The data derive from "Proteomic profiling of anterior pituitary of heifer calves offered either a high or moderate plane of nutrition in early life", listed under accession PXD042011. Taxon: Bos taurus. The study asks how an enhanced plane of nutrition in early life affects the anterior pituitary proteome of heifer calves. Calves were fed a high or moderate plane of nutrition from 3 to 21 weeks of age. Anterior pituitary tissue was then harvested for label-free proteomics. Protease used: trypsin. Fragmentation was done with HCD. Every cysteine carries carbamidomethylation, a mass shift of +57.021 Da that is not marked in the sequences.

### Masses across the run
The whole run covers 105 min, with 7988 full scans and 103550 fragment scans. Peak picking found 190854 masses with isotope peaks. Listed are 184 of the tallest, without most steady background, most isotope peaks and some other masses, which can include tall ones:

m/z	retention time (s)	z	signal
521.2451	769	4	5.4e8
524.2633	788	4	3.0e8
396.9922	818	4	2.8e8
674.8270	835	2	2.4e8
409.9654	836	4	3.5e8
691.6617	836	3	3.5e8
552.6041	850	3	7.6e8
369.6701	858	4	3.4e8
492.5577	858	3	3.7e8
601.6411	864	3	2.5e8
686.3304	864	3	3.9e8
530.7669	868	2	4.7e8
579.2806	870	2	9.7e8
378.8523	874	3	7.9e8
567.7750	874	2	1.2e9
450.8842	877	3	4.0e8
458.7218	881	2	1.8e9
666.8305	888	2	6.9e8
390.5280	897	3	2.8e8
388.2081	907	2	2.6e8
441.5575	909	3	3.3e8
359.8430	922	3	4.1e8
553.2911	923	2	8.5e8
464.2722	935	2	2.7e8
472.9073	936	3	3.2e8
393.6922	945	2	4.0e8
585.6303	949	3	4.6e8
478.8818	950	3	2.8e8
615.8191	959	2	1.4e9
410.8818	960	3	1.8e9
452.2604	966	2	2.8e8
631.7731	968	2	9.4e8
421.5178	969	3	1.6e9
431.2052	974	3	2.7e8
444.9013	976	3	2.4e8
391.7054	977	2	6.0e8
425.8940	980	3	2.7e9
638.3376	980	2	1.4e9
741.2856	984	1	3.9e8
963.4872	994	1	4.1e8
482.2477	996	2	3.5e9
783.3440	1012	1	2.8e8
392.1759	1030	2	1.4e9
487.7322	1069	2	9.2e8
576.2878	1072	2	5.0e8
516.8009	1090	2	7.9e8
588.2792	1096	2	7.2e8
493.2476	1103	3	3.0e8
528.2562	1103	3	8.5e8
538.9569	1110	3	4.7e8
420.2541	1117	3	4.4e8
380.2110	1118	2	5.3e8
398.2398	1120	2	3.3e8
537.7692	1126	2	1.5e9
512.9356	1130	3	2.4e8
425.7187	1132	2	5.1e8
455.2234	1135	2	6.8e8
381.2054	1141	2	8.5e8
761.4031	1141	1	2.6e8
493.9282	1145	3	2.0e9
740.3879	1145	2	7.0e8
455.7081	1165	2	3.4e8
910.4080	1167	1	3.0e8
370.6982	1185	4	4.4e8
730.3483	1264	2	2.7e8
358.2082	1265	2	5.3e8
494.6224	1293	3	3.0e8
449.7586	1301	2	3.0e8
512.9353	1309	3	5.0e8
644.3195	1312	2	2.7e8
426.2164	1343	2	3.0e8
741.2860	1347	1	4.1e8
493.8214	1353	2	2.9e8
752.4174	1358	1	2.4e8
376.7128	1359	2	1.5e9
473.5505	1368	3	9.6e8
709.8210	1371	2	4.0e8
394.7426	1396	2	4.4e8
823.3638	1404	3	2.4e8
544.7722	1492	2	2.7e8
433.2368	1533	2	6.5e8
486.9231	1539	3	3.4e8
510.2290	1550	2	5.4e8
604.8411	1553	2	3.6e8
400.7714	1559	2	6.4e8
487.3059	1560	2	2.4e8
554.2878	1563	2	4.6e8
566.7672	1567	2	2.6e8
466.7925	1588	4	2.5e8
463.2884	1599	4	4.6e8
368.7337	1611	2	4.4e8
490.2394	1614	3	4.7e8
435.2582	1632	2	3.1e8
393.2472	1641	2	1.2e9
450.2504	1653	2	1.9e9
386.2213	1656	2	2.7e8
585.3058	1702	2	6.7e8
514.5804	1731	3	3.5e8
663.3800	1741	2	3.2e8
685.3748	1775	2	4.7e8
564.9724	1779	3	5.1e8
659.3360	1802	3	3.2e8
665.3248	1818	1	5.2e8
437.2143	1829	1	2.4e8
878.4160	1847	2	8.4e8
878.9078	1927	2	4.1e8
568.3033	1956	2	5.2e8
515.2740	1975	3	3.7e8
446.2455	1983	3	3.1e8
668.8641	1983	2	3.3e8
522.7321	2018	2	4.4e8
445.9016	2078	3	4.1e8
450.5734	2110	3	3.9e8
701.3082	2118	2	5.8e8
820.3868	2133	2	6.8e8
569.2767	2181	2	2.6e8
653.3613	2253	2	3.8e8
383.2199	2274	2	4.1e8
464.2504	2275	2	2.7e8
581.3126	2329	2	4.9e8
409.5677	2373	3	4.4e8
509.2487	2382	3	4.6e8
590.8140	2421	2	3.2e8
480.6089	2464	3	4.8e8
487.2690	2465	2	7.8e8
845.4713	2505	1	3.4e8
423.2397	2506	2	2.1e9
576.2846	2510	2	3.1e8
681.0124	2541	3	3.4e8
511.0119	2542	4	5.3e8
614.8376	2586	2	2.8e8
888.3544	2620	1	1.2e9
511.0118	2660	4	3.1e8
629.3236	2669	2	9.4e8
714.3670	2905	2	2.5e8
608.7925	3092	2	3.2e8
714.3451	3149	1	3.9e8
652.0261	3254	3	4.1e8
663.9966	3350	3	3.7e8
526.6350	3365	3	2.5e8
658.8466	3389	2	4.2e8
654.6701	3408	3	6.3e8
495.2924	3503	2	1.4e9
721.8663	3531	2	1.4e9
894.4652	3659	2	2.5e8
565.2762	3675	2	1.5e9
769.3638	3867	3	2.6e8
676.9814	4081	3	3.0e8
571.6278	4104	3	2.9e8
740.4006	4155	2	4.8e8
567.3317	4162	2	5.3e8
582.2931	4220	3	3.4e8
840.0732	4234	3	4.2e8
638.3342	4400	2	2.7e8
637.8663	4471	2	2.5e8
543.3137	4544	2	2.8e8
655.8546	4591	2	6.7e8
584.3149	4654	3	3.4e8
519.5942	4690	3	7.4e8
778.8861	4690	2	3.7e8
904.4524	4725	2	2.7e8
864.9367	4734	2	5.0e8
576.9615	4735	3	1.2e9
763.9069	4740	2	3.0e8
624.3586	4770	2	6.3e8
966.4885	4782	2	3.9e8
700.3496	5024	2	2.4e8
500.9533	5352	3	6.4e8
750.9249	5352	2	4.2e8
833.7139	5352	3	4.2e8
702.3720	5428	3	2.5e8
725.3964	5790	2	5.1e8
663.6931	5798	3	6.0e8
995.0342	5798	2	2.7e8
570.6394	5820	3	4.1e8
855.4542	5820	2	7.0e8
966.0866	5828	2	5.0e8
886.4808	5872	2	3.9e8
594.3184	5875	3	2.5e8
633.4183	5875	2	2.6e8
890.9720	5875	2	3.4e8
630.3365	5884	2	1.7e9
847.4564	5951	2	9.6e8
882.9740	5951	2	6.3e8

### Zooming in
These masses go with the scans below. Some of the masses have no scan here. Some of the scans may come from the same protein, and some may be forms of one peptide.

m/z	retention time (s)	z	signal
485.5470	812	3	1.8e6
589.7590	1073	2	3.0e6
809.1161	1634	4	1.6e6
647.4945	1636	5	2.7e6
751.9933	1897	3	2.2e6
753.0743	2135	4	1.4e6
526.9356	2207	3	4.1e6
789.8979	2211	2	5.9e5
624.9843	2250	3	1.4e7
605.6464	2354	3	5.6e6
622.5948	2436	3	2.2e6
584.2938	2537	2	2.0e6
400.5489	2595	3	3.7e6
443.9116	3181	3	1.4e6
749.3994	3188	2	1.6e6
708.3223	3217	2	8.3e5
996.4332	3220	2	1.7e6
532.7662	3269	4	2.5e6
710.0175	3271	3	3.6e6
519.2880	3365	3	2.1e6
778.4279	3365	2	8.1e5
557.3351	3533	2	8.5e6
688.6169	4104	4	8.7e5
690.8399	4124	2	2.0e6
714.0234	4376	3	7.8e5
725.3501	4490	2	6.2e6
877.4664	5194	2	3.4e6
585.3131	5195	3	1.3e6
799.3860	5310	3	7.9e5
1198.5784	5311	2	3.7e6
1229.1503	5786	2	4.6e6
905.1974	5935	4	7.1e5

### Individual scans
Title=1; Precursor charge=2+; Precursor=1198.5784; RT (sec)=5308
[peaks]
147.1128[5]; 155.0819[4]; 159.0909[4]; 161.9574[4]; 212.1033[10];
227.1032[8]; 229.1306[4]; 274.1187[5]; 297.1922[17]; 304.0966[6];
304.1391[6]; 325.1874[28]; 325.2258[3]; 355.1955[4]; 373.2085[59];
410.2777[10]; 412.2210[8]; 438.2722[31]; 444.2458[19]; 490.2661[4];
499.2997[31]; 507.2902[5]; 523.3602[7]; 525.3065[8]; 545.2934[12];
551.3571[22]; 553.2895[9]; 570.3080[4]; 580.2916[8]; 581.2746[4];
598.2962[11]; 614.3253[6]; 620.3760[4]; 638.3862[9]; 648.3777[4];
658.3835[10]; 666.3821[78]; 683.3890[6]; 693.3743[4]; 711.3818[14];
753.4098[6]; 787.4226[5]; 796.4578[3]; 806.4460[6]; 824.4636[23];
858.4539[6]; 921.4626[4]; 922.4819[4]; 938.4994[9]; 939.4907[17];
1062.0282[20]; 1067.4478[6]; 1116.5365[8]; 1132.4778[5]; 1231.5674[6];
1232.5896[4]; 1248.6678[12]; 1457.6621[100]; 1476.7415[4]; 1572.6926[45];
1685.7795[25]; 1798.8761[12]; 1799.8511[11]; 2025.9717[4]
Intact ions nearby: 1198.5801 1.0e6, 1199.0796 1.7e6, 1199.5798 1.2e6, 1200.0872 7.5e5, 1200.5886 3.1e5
Ranking:
1. WSPGGLLLDPEDEEAELTAPEK (high)
Protein: Laminin subunit gamma 3 (LAMC3, F1N0T1)
Interpreted peaks: 147.1128 y1 +K; 373.2085 y3 +PE; 444.2458 y4 +A; 545.2934 y5 +T; 658.3835 y6 +L; 787.4226 y7 +E; 858.4539 y8 +A; 1116.5365 y10 +EE; 1231.5674 y11 +D; 1457.6621 y13 +PE; 1572.6926 y14 +D; 1685.7795 y15 +L; 1798.8761 y16 +L; 2025.9717 y19 +GGL; 1062.0282 y20++ +P; 274.1187 b2 +WS; 598.2962 b6; 711.3818 b7 +L; 824.4636 b8 +L; 939.4907 b9 +D; 355.1955 y3-H2O; 580.2916 b6-H2O; 693.3743 b7-H2O; 806.4460 b8-H2O; 570.3080 a6; 683.3890 a7; 155.0819 int PG; 212.1033 int PGG; 227.1032 int PE; 325.1874 int PGGL; 438.2722 int PGGLL; 551.3571 int PGGLLL; 159.0909 imm(W)

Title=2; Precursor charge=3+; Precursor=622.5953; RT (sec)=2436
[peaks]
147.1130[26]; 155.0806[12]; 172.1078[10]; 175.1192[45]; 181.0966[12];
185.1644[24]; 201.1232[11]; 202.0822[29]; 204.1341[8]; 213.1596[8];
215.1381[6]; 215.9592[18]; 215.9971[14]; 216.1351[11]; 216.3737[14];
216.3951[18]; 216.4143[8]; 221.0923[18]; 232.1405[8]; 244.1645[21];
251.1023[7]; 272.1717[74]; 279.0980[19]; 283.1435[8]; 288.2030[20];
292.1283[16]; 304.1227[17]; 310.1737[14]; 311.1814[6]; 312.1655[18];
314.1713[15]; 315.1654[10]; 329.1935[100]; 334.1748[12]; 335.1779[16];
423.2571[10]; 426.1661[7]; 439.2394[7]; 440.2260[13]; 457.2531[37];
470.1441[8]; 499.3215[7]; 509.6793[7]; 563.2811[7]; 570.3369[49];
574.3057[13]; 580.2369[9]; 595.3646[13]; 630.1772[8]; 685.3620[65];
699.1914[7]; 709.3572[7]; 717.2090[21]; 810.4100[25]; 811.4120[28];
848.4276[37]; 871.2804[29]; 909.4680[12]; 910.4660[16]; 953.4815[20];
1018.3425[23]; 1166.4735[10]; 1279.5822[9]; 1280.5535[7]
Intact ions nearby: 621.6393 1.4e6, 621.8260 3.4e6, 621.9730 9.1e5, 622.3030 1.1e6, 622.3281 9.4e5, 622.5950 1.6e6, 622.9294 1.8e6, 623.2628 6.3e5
Ranking:
1. DCGHCSPGFYDLQPGR (high)
Protein: Laminin subunit gamma 3 (LAMC3, F1N0T1)
Interpreted peaks: 175.1192 y1 +R; 232.1405 y2 +G; 329.1935 y3 +P; 457.2531 y4 +Q; 570.3369 y5 +L; 685.3620 y6 +D; 848.4276 y7 +Y; 470.1441 b4; 630.1772 b5 +C; 717.2090 b6 +S; 871.2804 b8 +PG; 1018.3425 b9 +F; 509.6793 b9++; 311.1814 y3-H2O; 312.1655 y3-NH3; 439.2394 y4-H2O; 440.2260 y4-NH3; 699.1914 b6-H2O; 155.0806 int PG; 251.1023 int YD-CO; 279.0980 int YD; 426.1661 int FYD; 580.2369 int PGFYD

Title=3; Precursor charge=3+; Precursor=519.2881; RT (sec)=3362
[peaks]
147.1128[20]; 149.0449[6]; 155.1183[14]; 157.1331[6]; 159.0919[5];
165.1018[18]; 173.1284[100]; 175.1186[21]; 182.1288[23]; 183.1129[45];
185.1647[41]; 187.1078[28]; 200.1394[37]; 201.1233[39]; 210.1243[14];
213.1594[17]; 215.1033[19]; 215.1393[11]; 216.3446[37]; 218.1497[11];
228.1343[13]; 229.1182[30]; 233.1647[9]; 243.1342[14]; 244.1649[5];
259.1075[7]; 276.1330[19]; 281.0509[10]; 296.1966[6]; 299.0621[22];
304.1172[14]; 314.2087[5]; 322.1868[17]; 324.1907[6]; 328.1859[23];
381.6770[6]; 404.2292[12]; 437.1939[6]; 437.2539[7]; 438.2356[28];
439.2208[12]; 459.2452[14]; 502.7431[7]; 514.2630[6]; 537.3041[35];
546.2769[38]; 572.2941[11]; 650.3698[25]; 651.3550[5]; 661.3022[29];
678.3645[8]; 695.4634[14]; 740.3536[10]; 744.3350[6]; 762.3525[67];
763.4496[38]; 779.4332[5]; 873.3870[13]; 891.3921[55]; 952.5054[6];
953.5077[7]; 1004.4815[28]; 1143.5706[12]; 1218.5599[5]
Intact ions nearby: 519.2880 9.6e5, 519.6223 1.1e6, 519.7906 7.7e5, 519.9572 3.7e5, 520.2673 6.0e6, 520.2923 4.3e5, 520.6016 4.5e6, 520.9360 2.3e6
Ranking:
1. TVLVPERELDWAK (high)
Protein: Sideroflexin-2 (SFXN2, Q5EA43)
Interpreted peaks: 147.1128 y1 +K; 218.1497 y2 +A; 404.2292 y3 +W; 459.2452 y7++; 1143.5706 y9 +PE; 572.2941 y9++; 678.3645 y11++ +LV; 201.1233 b2 +TV; 314.2087 b3 +L; 200.1394 y2-H2O; 183.1129 b2-H2O; 296.1966 b3-H2O; 173.1284 a2; 514.2630 int RELD; 740.3536 int PERELD; 159.0919 imm(W)

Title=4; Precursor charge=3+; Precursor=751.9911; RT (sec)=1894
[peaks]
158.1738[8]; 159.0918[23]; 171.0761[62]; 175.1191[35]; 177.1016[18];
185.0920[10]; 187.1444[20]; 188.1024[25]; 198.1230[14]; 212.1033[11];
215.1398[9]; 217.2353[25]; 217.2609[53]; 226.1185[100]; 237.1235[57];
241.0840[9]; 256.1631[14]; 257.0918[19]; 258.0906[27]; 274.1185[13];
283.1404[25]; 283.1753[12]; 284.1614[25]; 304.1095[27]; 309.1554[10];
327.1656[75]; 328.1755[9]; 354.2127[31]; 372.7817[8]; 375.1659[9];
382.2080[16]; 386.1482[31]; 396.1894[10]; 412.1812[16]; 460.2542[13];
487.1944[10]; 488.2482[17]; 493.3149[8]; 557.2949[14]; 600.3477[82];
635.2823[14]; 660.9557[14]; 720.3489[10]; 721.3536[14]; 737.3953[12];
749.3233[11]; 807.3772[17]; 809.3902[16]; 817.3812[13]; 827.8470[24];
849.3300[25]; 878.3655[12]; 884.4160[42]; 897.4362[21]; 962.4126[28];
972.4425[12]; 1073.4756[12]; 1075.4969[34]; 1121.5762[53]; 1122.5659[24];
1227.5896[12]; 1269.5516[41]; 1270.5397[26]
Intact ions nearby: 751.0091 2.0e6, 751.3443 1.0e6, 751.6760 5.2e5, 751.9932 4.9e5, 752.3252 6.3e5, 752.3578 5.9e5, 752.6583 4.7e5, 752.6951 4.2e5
Ranking:
1. WSPQTPCQPCDCHPAGSLR (fairly high)
Protein: Laminin subunit gamma 3 (LAMC3, F1N0T1)
Interpreted peaks: 175.1191 y1 +R; 600.3477 y6; 897.4362 y8 +CH; 1269.5516 y11 +PCD; 635.2823 y11++; 827.8470 y14++ +PCQ; 878.3655 y15++ +T; 660.9557 y17+++ +PQ; 274.1185 b2 +WS; 159.0918 imm(W)

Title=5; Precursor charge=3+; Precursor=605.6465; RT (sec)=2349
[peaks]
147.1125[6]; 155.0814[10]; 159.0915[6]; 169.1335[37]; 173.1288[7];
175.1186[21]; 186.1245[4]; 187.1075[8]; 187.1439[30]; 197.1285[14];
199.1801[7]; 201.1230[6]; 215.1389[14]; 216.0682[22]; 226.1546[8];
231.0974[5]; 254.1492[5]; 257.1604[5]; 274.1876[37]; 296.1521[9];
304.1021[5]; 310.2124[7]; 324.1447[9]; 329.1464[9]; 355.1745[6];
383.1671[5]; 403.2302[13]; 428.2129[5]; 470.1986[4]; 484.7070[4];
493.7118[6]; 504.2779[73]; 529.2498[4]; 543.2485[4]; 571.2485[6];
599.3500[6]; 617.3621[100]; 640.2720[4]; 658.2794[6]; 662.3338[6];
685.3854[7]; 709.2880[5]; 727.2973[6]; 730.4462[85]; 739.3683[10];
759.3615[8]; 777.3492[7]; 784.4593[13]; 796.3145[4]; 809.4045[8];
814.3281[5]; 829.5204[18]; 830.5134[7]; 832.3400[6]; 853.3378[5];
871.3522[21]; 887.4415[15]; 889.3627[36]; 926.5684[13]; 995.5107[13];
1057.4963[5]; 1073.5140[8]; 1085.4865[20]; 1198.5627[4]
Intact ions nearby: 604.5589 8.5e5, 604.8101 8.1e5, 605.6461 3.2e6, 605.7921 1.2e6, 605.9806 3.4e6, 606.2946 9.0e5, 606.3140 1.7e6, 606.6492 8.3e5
Ranking:
1. TSGHSTSSSGPVLLTEVR (high)
Protein: Laminin subunit gamma 3 (LAMC3, F1N0T1)
Interpreted peaks: 175.1186 y1 +R; 274.1876 y2 +V; 403.2302 y3 +E; 504.2779 y4 +T; 617.3621 y5 +L; 730.4462 y6 +L; 829.5204 y7 +V; 926.5684 y8 +P; 383.1671 b4; 470.1986 b5 +S; 571.2485 b6 +T; 658.2794 b7 +S; 832.3400 b9 +SS; 889.3627 b10 +G; 493.7118 b11++ +P; 1085.4865 b12 +V; 543.2485 b12++; 1198.5627 b13 +L; 257.1604 y2-NH3; 599.3500 y5-H2O; 640.2720 b7-H2O; 727.2973 b8-H2O; 814.3281 b9-H2O; 871.3522 b10-H2O; 484.7070 b11-H2O++; 355.1745 a4; 1057.4963 a12; 155.0814 int GP; 169.1335 int PV-CO; 187.1439 int LT-CO; 197.1285 int PV; 215.1389 int LT; 231.0974 int TE; 254.1492 int GPV; 310.2124 int PVL; 329.1464 int SSGP

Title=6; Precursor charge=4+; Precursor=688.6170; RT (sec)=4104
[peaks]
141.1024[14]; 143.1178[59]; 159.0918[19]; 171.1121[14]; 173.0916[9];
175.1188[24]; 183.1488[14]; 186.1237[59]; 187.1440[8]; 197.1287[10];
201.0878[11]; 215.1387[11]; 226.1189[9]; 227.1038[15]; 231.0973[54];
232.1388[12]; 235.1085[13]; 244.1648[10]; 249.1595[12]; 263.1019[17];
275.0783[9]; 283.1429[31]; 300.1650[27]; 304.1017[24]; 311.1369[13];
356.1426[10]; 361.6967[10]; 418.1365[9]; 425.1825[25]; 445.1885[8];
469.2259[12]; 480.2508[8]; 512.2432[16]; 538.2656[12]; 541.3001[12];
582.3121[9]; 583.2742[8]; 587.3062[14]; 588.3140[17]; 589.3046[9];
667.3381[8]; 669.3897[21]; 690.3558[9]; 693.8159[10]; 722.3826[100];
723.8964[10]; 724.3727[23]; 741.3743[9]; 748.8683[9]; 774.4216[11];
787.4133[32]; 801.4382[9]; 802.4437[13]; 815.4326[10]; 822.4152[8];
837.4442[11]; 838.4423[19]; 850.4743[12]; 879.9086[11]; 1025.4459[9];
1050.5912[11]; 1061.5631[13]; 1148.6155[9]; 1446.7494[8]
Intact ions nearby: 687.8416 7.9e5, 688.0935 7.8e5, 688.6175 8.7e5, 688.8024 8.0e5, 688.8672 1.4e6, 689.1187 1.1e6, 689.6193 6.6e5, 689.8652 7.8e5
Ranking:
1. GKNPEELIWHTPEGISIKPLYSSR (fairly high)
Protein: Methylmalonyl-CoA mutase, mitochondrial (MMUT, A0A3Q1LHQ2)
Interpreted peaks: 175.1188 y1 +R; 512.2432 y4 +YSS; 722.3826 y6 +PL; 361.6967 y6++; 850.4743 y7 +K; 1050.5912 y9 +SI; 723.8964 y13++; 774.4216 y14++ +T; 186.1237 b2 +GK; 300.1650 b3 +N; 283.1429 b3-NH3; 356.1426 int PEE; 469.2259 int PEEL; 582.3121 int PEELI; 159.0918 imm(W)

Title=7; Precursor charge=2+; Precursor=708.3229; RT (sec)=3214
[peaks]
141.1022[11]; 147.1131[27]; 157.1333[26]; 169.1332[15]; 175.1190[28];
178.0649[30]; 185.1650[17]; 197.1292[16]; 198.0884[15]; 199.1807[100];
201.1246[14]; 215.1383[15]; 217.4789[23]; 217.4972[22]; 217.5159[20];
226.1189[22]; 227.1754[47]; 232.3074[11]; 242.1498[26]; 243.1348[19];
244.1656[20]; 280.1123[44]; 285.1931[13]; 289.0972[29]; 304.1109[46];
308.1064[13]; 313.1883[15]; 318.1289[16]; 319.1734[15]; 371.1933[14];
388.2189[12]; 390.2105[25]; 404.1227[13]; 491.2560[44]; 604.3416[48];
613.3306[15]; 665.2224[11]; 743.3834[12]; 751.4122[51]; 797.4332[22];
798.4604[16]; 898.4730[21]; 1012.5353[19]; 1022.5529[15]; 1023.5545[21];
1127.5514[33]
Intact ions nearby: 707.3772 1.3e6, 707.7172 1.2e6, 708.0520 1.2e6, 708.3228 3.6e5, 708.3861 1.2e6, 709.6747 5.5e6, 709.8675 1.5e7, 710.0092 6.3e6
Ranking:
1. CQDNFFLTASGR (high)
Protein: Laminin subunit gamma 3 (LAMC3, F1N0T1)
Interpreted peaks: 175.1190 y1 +R; 319.1734 y3 +SG; 390.2105 y4 +A; 491.2560 y5 +T; 604.3416 y6 +L; 751.4122 y7 +F; 898.4730 y8 +F; 1127.5514 y10 +DN; 289.0972 b2 +CQ; 404.1227 b3 +D

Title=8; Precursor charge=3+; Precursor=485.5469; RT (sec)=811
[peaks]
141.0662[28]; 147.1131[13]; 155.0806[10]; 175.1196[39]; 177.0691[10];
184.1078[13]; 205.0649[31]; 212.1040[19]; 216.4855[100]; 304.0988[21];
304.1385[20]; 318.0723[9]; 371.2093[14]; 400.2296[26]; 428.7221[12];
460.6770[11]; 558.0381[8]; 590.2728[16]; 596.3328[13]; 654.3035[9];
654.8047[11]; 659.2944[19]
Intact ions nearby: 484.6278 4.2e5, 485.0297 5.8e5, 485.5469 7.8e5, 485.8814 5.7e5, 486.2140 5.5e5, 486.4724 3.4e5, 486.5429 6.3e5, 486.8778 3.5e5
Ranking:
1. M[+15.9949]GACYDGAGRPQR (high)
Protein: Laminin subunit gamma 3 (LAMC3, F1N0T1)
Interpreted peaks: 175.1196 y1 +R; 400.2296 y3 +PQ; 371.2093 y7++; 428.7221 y8++ +D; 590.2728 y10++ +CY; 654.3035 y12++ +GA; 205.0649 b2 +M[+15.9949]G; 596.3328 y5-NH3; 141.0662 b2-CH4SO; 212.1040 b3-CH4SO; 177.0691 a2; 654.8047 y12++ iso1

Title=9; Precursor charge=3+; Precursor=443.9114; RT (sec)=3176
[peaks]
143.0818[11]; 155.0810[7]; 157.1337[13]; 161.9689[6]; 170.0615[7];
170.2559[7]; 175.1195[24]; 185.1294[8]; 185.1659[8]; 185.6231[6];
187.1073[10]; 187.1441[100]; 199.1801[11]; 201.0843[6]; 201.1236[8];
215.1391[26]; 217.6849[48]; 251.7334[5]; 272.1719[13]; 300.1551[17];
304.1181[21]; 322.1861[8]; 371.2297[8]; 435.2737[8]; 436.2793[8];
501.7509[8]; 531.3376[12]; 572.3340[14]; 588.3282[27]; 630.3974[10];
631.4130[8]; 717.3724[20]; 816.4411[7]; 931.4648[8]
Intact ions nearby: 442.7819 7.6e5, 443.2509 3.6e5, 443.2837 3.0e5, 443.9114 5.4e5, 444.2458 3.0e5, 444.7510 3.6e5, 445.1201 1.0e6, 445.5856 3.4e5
Ranking:
1. TLLADVEGMKPR (high)
Protein: Laminin subunit gamma 3 (LAMC3, F1N0T1)
Interpreted peaks: 175.1195 y1 +R; 272.1719 y2 +P; 588.3282 y5 +GMK; 717.3724 y6 +E; 816.4411 y7 +V; 931.4648 y8 +D; 501.7509 y9++ +A; 215.1391 b2 +TL; 187.1441 a2; 157.1337 int LA-CO; 185.1294 int LA; 300.1551 int LAD

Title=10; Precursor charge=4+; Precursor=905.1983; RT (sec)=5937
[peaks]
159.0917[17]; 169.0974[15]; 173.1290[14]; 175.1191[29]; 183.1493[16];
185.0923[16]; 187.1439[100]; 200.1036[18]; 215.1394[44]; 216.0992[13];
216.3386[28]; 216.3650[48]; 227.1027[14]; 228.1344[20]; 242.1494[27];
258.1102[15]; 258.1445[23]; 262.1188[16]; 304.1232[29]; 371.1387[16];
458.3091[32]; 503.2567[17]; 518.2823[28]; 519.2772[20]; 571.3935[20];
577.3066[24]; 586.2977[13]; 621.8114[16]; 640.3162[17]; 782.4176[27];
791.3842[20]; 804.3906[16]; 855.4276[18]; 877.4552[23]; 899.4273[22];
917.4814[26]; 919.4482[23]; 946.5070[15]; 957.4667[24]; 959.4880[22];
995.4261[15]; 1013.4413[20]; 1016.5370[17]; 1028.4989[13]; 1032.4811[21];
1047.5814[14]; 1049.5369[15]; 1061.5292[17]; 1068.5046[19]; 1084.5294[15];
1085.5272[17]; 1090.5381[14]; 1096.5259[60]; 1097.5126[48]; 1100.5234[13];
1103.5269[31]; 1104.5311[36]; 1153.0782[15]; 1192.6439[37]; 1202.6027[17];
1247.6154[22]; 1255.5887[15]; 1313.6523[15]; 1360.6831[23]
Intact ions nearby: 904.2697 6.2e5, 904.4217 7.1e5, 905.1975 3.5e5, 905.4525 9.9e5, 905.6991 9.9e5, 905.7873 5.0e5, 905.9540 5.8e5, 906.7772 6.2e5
Ranking:
1. TIDELKEQVDAALGAEEMVETLTDRNLDLEEK (fairly high)
Interpreted peaks: 518.2823 y4; 1016.5370 y8; 1032.4811 y17++; 1096.5259 y19++ +GA; 1153.0782 y20++ +L; 215.1394 b2 +TI; 586.2977 b10++; 621.8114 b11++ +A; 1313.6523 b12 +A; 258.1445 y2-H2O; 187.1439 a2; 242.1494 int ALG; 258.1102 int DAA

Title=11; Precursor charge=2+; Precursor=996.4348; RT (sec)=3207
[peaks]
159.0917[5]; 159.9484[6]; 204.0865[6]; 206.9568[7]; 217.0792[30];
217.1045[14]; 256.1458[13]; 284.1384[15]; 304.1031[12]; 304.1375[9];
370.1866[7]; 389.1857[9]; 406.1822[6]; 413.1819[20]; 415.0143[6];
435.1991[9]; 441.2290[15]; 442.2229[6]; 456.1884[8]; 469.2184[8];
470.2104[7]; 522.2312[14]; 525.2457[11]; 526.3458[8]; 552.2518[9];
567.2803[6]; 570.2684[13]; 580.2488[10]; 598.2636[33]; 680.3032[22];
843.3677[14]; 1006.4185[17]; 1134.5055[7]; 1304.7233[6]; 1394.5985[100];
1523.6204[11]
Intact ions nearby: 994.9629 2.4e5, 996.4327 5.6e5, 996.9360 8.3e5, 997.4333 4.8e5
Ranking:
1. AGGPWEPYQYYSASCQK (high)
Protein: Laminin subunit gamma 3 (LAMC3, F1N0T1)
Interpreted peaks: 435.1991 y3 +CQK; 522.2312 y4 +S; 680.3032 y6 +SA; 843.3677 y7 +Y; 1006.4185 y8 +Y; 1134.5055 y9 +Q; 1394.5985 y11 +PY; 1523.6204 y12 +E; 469.2184 b5; 598.2636 b6 +E; 580.2488 b6-H2O; 570.2684 a6; 256.1458 int PW-CO; 284.1384 int PW; 413.1819 int PWE; 159.0917 imm(W)

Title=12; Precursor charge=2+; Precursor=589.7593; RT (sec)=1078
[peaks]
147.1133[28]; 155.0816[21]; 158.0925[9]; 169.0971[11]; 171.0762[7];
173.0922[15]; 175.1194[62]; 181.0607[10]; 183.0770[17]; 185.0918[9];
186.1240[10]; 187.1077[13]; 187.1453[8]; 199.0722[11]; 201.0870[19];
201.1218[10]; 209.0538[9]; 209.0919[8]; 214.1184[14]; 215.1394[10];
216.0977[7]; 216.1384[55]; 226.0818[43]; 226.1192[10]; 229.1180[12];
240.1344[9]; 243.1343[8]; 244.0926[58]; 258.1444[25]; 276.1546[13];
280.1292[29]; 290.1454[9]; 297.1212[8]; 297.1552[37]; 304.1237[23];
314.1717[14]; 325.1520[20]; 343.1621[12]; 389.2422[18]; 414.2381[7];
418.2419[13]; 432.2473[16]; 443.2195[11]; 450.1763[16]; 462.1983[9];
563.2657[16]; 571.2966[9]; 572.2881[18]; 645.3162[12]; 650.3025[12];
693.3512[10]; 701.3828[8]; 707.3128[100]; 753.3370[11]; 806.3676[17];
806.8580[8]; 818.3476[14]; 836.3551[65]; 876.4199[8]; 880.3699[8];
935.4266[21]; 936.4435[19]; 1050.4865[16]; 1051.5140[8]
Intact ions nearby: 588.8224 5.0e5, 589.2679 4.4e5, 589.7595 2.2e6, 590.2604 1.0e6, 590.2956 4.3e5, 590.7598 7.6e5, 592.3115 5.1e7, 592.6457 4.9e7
Ranking:
1. ENVEGSLCDR (high)
Protein: Laminin subunit gamma 3 (LAMC3, F1N0T1)
Interpreted peaks: 175.1194 y1 +R; 290.1454 y2 +D; 450.1763 y3 +C; 563.2657 y4 +L; 650.3025 y5 +S; 707.3128 y6 +G; 836.3551 y7 +E; 935.4266 y8 +V; 244.0926 b2 +EN; 343.1621 b3 +V; 158.0925 y1-NH3; 818.3476 y7-H2O; 226.0818 b2-H2O; 325.1520 b3-H2O; 216.0977 a2; 240.1344 int GSL-H2O; 258.1444 int GSL

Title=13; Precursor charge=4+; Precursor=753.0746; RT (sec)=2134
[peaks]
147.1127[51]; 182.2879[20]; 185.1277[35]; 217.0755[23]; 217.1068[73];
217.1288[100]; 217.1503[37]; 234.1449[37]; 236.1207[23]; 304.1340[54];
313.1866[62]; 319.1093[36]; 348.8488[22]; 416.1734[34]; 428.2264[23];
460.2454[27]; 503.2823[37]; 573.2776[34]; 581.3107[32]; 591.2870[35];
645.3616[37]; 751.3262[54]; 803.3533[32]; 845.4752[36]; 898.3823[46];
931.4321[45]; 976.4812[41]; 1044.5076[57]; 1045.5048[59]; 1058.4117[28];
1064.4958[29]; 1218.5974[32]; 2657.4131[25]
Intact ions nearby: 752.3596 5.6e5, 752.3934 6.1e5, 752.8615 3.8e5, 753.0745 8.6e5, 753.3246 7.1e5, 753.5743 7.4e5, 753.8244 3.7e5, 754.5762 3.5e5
Ranking:
1. CRPGAFNLQPHNPAGCSSCFCYGHSK (fairly high)
Protein: Laminin subunit gamma 3 (LAMC3, F1N0T1)
Interpreted peaks: 147.1127 y1 +K; 234.1449 y2 +S; 428.2264 y4 +GH; 591.2870 y5 +Y; 751.3262 y6 +C; 898.3823 y7 +F; 1058.4117 y8 +C; 803.3533 b7; 1044.5076 b9 +LQ; 573.2776 y5-H2O; 1045.5048 b9 iso1

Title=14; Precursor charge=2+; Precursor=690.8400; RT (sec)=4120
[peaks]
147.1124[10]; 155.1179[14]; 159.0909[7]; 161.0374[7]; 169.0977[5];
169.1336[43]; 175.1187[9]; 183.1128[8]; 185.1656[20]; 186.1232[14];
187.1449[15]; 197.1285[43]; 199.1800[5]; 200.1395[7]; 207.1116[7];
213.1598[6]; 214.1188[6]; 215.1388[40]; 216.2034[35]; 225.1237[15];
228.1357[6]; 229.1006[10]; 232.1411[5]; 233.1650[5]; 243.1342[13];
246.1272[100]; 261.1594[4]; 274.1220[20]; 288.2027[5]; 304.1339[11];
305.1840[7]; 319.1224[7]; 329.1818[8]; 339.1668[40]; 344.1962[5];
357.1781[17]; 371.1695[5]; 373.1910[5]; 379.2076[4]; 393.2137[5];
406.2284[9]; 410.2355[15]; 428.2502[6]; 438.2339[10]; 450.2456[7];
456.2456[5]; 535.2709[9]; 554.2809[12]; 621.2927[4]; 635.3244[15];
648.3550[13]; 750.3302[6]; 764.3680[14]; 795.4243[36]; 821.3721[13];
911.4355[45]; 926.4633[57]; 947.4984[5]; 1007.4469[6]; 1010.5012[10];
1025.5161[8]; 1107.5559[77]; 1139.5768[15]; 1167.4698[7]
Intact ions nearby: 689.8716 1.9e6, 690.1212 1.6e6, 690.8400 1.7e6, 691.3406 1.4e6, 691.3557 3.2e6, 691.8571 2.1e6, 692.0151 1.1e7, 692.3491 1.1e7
Ranking:
1. CLPVFENAAFGR (high)
Protein: Laminin subunit gamma 3 (LAMC3, F1N0T1)
Interpreted peaks: 175.1187 y1 +R; 232.1411 y2 +G; 379.2076 y3 +F; 450.2456 y4 +A; 635.3244 y6 +NA; 764.3680 y7 +E; 911.4355 y8 +F; 1010.5012 y9 +V; 1107.5559 y10 +P; 554.2809 y10++; 274.1220 b2 +CL; 246.1272 a2; 344.1962 int PVF
Looks chimeric with: ELNVMFIETSAK (2+, m/z 691.36): 147.1124 y1; 243.1342 b2; 305.1840 y3; 357.1781 b3; 406.2284 y4; 456.2456 b4; 535.2709 y5; 648.3550 y6; 795.4243 y7; 926.4633 y8; 1139.5768 y10

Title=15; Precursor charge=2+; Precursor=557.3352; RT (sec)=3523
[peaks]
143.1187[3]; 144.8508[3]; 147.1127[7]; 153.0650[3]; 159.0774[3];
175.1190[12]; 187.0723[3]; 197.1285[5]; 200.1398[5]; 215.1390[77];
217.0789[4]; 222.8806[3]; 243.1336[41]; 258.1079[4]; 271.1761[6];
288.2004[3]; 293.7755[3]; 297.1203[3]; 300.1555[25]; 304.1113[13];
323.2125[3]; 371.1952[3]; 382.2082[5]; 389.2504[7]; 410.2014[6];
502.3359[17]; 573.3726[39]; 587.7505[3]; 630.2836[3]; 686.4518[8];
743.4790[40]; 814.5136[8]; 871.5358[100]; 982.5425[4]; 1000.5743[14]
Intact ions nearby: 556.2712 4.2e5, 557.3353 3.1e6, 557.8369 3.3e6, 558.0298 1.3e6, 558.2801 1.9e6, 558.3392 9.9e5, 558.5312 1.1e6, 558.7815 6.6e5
Ranking:
1. LEGAGLALTLR (high)
Protein: Laminin subunit gamma 3 (LAMC3, F1N0T1)
Interpreted peaks: 175.1190 y1 +R; 288.2004 y2 +L; 389.2504 y3 +T; 502.3359 y4 +L; 573.3726 y5 +A; 686.4518 y6 +L; 743.4790 y7 +G; 814.5136 y8 +A; 871.5358 y9 +G; 1000.5743 y10 +E; 243.1336 b2 +LE; 300.1555 b3 +G; 371.1952 b4 +A; 271.1761 y2-NH3; 410.2014 b5-H2O; 215.1390 a2; 159.0774 int EG-CO; 187.0723 int EG; 258.1079 int EGA

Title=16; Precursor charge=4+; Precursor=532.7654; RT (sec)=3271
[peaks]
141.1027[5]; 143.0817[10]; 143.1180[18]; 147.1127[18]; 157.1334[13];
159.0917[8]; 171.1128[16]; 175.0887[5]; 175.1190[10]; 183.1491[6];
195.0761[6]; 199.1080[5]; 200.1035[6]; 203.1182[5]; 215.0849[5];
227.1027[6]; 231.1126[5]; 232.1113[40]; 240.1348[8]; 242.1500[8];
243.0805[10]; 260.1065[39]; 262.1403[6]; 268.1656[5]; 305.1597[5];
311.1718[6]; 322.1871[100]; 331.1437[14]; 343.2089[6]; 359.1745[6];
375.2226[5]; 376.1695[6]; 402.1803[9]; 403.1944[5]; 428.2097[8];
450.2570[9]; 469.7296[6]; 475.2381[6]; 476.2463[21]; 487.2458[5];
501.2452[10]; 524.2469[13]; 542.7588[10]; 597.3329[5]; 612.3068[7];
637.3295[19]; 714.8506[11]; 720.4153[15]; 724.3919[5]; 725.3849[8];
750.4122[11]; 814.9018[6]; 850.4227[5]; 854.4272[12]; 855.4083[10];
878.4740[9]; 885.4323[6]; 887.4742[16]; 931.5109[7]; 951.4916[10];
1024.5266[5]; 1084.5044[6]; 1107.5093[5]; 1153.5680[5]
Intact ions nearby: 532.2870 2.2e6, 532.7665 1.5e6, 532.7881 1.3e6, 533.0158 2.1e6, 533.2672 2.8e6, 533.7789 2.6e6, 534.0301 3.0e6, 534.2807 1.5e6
Ranking:
1. VCVAAAQFQEHHILSDFR (high)
Protein: Laminin subunit gamma 3 (LAMC3, F1N0T1)
Interpreted peaks: 175.1190 y1 +R; 322.1871 y2 +F; 524.2469 y4 +SD; 637.3295 y5 +L; 750.4122 y6 +I; 887.4742 y7 +H; 1024.5266 y8 +H; 1153.5680 y9 +E; 714.8506 y11++ +FQ; 885.4323 y15++; 260.1065 b2 +VC; 359.1745 b3 +V; 501.2452 b5 +AA; 305.1597 y2-NH3; 232.1113 a2; 143.0817 int AA; 143.1180 int VA-CO; 171.1128 int VA; 200.1035 int AQ; 242.1500 int VAA; 331.1437 int CVA; 402.1803 int CVAA

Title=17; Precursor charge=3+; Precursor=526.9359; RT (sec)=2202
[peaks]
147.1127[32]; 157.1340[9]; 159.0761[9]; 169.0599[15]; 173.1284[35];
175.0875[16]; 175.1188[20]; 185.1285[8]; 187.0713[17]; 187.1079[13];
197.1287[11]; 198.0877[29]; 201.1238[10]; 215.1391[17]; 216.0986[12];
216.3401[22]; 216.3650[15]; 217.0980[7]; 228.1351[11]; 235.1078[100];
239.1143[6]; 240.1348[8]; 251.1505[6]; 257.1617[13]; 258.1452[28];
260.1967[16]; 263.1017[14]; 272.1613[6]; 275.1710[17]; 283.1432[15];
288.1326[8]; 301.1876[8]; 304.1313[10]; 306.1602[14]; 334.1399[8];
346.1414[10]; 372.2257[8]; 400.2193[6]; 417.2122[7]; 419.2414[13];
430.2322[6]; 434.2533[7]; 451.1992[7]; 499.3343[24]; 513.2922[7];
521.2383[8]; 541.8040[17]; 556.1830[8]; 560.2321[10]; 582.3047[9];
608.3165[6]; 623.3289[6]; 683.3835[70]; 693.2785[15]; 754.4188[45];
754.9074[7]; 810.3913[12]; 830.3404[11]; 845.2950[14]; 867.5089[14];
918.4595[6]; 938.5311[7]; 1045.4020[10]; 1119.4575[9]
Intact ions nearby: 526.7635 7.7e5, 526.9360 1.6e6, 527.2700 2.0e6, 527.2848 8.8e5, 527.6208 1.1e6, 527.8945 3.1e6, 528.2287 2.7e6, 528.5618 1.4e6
Ranking:
1. EGFYGSALAPRPADK (high)
Protein: Laminin subunit gamma 3 (LAMC3, F1N0T1)
Interpreted peaks: 147.1127 y1 +K; 430.2322 y4 +PAD; 683.3835 y6 +PR; 754.4188 y7 +A; 867.5089 y8 +L; 434.2533 y8++; 938.5311 y9 +A; 513.2922 y10++ +S; 541.8040 y11++ +G; 623.3289 y12++ +Y; 187.0713 b2 +EG; 334.1399 b3 +F; 169.0599 b2-H2O; 159.0761 a2; 198.0877 int GSA-H2O; 216.0986 int GSA; 272.1613 int SAL

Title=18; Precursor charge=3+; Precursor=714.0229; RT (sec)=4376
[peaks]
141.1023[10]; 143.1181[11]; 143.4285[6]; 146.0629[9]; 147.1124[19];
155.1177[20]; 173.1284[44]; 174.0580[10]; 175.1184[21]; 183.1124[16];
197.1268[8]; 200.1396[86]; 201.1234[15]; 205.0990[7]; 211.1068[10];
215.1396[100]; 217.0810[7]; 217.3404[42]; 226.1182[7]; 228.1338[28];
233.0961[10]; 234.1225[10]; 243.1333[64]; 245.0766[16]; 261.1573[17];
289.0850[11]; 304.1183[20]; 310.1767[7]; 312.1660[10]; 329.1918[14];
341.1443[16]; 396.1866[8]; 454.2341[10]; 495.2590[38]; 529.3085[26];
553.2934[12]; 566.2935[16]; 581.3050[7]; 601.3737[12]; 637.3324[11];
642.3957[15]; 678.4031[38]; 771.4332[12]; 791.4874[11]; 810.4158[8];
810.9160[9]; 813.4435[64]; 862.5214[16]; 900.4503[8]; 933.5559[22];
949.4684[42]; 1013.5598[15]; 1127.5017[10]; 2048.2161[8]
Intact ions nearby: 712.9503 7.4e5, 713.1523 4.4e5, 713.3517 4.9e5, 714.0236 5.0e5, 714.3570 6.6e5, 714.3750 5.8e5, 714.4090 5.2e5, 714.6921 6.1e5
Ranking:
1. LEYDAYRTDLEELSLGPR (fairly high)
Protein: Arfaptin-2 (ARFIP2, Q3ZCL5)
Interpreted peaks: 175.1184 y1 +R; 329.1918 y3 +GP; 529.3085 y5 +SL; 642.3957 y6 +L; 771.4332 y7 +E; 1013.5598 y9 +LE; 810.4158 y14++; 949.4684 y16++ +YD; 243.1333 b2 +LE; 1127.5017 b9; 312.1660 y3-NH3; 215.1396 a2; 810.9160 y14++ iso1

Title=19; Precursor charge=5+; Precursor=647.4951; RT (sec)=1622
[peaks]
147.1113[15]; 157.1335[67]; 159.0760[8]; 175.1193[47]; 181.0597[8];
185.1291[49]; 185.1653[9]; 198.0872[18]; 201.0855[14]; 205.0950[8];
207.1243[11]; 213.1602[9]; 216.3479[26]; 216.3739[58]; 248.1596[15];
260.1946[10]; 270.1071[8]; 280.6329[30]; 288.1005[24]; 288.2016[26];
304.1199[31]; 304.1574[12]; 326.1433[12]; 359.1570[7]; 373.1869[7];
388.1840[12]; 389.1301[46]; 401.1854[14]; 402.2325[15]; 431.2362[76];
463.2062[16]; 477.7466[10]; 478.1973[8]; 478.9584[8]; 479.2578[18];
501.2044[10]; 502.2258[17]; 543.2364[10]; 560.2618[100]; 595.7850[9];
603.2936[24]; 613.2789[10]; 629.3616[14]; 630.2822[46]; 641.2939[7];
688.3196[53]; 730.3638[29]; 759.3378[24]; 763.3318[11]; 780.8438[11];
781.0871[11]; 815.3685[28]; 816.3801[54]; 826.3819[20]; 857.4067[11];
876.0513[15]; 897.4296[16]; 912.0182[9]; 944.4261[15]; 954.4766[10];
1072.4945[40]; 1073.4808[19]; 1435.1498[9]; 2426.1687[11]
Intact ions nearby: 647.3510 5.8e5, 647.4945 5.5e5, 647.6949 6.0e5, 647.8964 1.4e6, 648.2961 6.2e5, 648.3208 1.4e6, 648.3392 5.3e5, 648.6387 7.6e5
Ranking:
1. LAEASHTCGRPPEDFCPHVGAQGAGAPCQR (fairly high)
Protein: Laminin subunit gamma 3 (LAMC3, F1N0T1)
Interpreted peaks: 175.1193 y1 +R; 463.2062 y3 +CQ; 560.2618 y4 +P; 280.6329 y4++; 688.3196 y6 +GA; 816.3801 y8 +GA; 944.4261 y9 +Q; 1072.4945 y11 +GA; 185.1291 b2 +LA; 543.2364 y4-NH3; 157.1335 a2; 326.1433 int SHT; 359.1570 int AEAS

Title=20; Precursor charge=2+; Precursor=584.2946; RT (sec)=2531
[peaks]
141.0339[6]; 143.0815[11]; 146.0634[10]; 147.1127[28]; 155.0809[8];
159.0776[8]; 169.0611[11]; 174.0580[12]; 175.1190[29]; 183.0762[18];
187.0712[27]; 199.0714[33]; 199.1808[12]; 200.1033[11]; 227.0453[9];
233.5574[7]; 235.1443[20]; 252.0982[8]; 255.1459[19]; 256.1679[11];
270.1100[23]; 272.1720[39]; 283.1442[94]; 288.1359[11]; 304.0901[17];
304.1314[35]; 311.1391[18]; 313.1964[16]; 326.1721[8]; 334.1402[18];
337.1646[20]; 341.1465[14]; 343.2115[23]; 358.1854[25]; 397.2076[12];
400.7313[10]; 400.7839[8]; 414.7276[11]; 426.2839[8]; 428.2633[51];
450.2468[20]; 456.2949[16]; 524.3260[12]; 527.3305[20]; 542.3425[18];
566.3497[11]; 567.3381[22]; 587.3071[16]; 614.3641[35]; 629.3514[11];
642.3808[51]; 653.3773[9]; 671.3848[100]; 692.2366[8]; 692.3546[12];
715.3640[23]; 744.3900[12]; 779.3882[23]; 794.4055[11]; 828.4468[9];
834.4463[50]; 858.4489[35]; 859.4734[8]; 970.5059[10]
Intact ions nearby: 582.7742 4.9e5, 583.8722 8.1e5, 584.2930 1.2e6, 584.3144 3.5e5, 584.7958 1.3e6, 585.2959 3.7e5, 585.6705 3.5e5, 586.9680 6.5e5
Against scan 17, this peptide measures about 411.21 Da lighter. Shared peaks include scan 17's b2 and b3. Shifted by that mass: scan 17's y6 to 272.1720 (y2 here), y7 to 343.2115 (y3 here), y8 to 456.2949 (y4 here), y9 to 527.3305 (y5 here).
Ranking:
1. EGFYGSALAPR (high)
Protein: Laminin subunit gamma 3 (LAMC3, F1N0T1)
Interpreted peaks: 175.1190 y1 +R; 272.1720 y2 +P; 343.2115 y3 +A; 456.2949 y4 +L; 527.3305 y5 +A; 614.3641 y6 +S; 671.3848 y7 +G; 834.4463 y8 +Y; 187.0712 b2 +EG; 334.1402 b3 +F; 255.1459 y2-NH3; 653.3773 y7-H2O; 169.0611 b2-H2O; 159.0776 a2; 256.1679 int ALA

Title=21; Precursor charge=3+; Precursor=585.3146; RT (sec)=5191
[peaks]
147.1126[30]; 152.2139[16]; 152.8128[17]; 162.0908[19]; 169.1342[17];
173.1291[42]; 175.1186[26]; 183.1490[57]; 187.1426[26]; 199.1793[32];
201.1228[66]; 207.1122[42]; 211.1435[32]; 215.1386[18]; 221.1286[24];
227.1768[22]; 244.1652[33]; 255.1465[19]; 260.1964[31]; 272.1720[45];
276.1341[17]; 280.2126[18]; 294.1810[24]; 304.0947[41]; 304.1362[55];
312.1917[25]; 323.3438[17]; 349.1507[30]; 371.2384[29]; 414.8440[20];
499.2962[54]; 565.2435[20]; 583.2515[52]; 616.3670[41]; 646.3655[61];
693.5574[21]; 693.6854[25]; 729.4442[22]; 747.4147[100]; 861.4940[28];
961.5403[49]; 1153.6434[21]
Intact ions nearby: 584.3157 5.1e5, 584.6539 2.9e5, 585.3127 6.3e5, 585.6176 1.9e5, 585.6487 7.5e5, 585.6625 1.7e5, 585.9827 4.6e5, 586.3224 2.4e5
Ranking:
1. FSYGQPLTLTFQVPR (high)
Protein: Laminin subunit gamma 3 (LAMC3, F1N0T1)
Interpreted peaks: 175.1186 y1 +R; 272.1720 y2 +P; 371.2384 y3 +V; 499.2962 y4 +Q; 646.3655 y5 +F; 747.4147 y6 +T; 961.5403 y8 +TL; 583.2515 b5; 255.1465 y2-NH3; 565.2435 b5-H2O; 207.1122 a2; 294.1810 int PLT-H2O; 312.1917 int PLT; 349.1507 int YGQ

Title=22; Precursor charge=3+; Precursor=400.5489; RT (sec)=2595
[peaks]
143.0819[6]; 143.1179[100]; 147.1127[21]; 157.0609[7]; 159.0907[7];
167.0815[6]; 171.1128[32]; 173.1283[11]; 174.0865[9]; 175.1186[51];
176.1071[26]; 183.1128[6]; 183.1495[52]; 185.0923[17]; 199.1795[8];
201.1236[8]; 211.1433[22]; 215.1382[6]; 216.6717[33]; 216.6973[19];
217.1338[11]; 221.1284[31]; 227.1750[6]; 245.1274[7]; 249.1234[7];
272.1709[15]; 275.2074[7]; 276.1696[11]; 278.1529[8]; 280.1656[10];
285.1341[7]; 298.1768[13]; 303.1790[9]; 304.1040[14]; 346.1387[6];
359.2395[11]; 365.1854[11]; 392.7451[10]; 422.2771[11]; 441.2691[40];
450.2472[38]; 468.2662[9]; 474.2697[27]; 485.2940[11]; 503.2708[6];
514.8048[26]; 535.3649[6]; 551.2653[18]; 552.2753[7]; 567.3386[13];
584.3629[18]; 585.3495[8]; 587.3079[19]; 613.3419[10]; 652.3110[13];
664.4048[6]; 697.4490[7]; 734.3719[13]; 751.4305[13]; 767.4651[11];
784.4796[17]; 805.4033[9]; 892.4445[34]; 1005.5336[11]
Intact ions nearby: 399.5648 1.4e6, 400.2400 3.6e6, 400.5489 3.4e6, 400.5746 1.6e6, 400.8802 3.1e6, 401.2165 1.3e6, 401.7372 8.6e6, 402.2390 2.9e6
Ranking:
1. PPLSAFHFQR (high)
Protein: Laminin subunit gamma 3 (LAMC3, F1N0T1)
Interpreted peaks: 175.1186 y1 +R; 303.1790 y2 +Q; 450.2472 y3 +F; 587.3079 y4 +H; 734.3719 y5 +F; 805.4033 y6 +A; 892.4445 y7 +S; 1005.5336 y8 +L; 503.2708 y8++; 613.3419 b6

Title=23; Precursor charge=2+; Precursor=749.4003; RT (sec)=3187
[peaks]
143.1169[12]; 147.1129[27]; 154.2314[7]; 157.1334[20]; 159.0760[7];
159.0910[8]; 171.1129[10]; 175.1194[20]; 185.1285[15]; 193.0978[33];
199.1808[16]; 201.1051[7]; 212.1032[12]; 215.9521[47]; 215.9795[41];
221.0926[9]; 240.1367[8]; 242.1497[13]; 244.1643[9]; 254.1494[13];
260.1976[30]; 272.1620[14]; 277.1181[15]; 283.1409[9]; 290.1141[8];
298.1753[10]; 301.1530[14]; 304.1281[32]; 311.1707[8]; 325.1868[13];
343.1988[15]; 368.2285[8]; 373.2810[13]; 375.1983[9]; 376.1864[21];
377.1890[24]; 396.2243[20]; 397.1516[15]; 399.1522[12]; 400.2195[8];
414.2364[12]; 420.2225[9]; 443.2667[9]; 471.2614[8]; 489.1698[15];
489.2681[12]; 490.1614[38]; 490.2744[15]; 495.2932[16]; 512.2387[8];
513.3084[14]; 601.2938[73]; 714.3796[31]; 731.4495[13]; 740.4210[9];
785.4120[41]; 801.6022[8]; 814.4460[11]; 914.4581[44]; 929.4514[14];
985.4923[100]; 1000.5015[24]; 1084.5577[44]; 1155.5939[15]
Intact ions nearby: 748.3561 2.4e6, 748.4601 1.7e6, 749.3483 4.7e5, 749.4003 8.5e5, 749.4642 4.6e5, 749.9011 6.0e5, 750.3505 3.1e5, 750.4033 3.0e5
Ranking:
1. ALGTAVAEALPEAER (high)
Protein: Laminin subunit gamma 3 (LAMC3, F1N0T1)
Interpreted peaks: 175.1194 y1 +R; 375.1983 y3 +AE; 601.2938 y5 +PE; 714.3796 y6 +L; 785.4120 y7 +A; 914.4581 y8 +E; 985.4923 y9 +A; 1084.5577 y10 +V; 1155.5939 y11 +A; 185.1285 b2 +AL; 242.1497 b3 +G; 343.1988 b4 +T; 414.2364 b5 +A; 513.3084 b6 +V; 325.1868 b4-H2O; 396.2243 b5-H2O; 495.2932 b6-H2O; 157.1334 a2; 143.1169 int LG-CO; 159.0760 int GT; 171.1129 int LG; 254.1494 int LGT-H2O; 272.1620 int LGT

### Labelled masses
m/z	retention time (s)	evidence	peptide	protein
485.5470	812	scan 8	M[+15.9949]GACYDGAGRPQR	LAMC3
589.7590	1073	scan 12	ENVEGSLCDR	LAMC3
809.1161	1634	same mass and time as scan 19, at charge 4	LAEASHTCGRPPEDFCPHVGAQGAGAPCQR	LAMC3
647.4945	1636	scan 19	LAEASHTCGRPPEDFCPHVGAQGAGAPCQR	LAMC3
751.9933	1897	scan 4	WSPQTPCQPCDCHPAGSLR	LAMC3
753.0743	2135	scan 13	CRPGAFNLQPHNPAGCSSCFCYGHSK	LAMC3
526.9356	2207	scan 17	EGFYGSALAPRPADK	LAMC3
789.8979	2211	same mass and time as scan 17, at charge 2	EGFYGSALAPRPADK	LAMC3
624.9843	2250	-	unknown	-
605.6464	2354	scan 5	TSGHSTSSSGPVLLTEVR	LAMC3
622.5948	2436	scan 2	DCGHCSPGFYDLQPGR	LAMC3
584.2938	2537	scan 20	EGFYGSALAPR	LAMC3
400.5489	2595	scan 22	PPLSAFHFQR	LAMC3
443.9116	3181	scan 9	TLLADVEGMKPR	LAMC3
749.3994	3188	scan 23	ALGTAVAEALPEAER	LAMC3
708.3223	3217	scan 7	CQDNFFLTASGR	LAMC3
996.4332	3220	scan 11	AGGPWEPYQYYSASCQK	LAMC3
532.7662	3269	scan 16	VCVAAAQFQEHHILSDFR	LAMC3
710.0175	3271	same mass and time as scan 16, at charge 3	VCVAAAQFQEHHILSDFR	LAMC3
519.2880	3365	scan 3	TVLVPERELDWAK	SFXN2
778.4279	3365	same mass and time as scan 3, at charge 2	TVLVPERELDWAK	SFXN2
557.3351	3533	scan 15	LEGAGLALTLR	LAMC3
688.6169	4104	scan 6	GKNPEELIWHTPEGISIKPLYSSR	MMUT
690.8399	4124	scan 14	CLPVFENAAFGR	LAMC3
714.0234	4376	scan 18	LEYDAYRTDLEELSLGPR	ARFIP2
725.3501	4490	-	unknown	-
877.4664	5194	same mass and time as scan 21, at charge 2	FSYGQPLTLTFQVPR	LAMC3
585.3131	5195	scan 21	FSYGQPLTLTFQVPR	LAMC3
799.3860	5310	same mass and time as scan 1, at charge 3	WSPGGLLLDPEDEEAELTAPEK	LAMC3
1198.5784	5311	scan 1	WSPGGLLLDPEDEEAELTAPEK	LAMC3
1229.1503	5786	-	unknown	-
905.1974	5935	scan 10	TIDELKEQVDAALGAEEMVETLTDRNLDLEEK	-

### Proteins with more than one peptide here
- Scans 1, 2, 4, 5, 7, 8, 9, 11, 12, 13, 14, 15, 16, 17, 19, 20, 21, 22 and 23: 19 peptides of Laminin subunit gamma 3 (LAMC3, F1N0T1). These scans cover residues 23-77, 154-170, 375-393, 453-506, 526-547, 554-568, 578-588, 619-628, 640-657, 850-864, 899-914, 999-1010, 1228-1242 and 1345-1356 of its 1583 residues.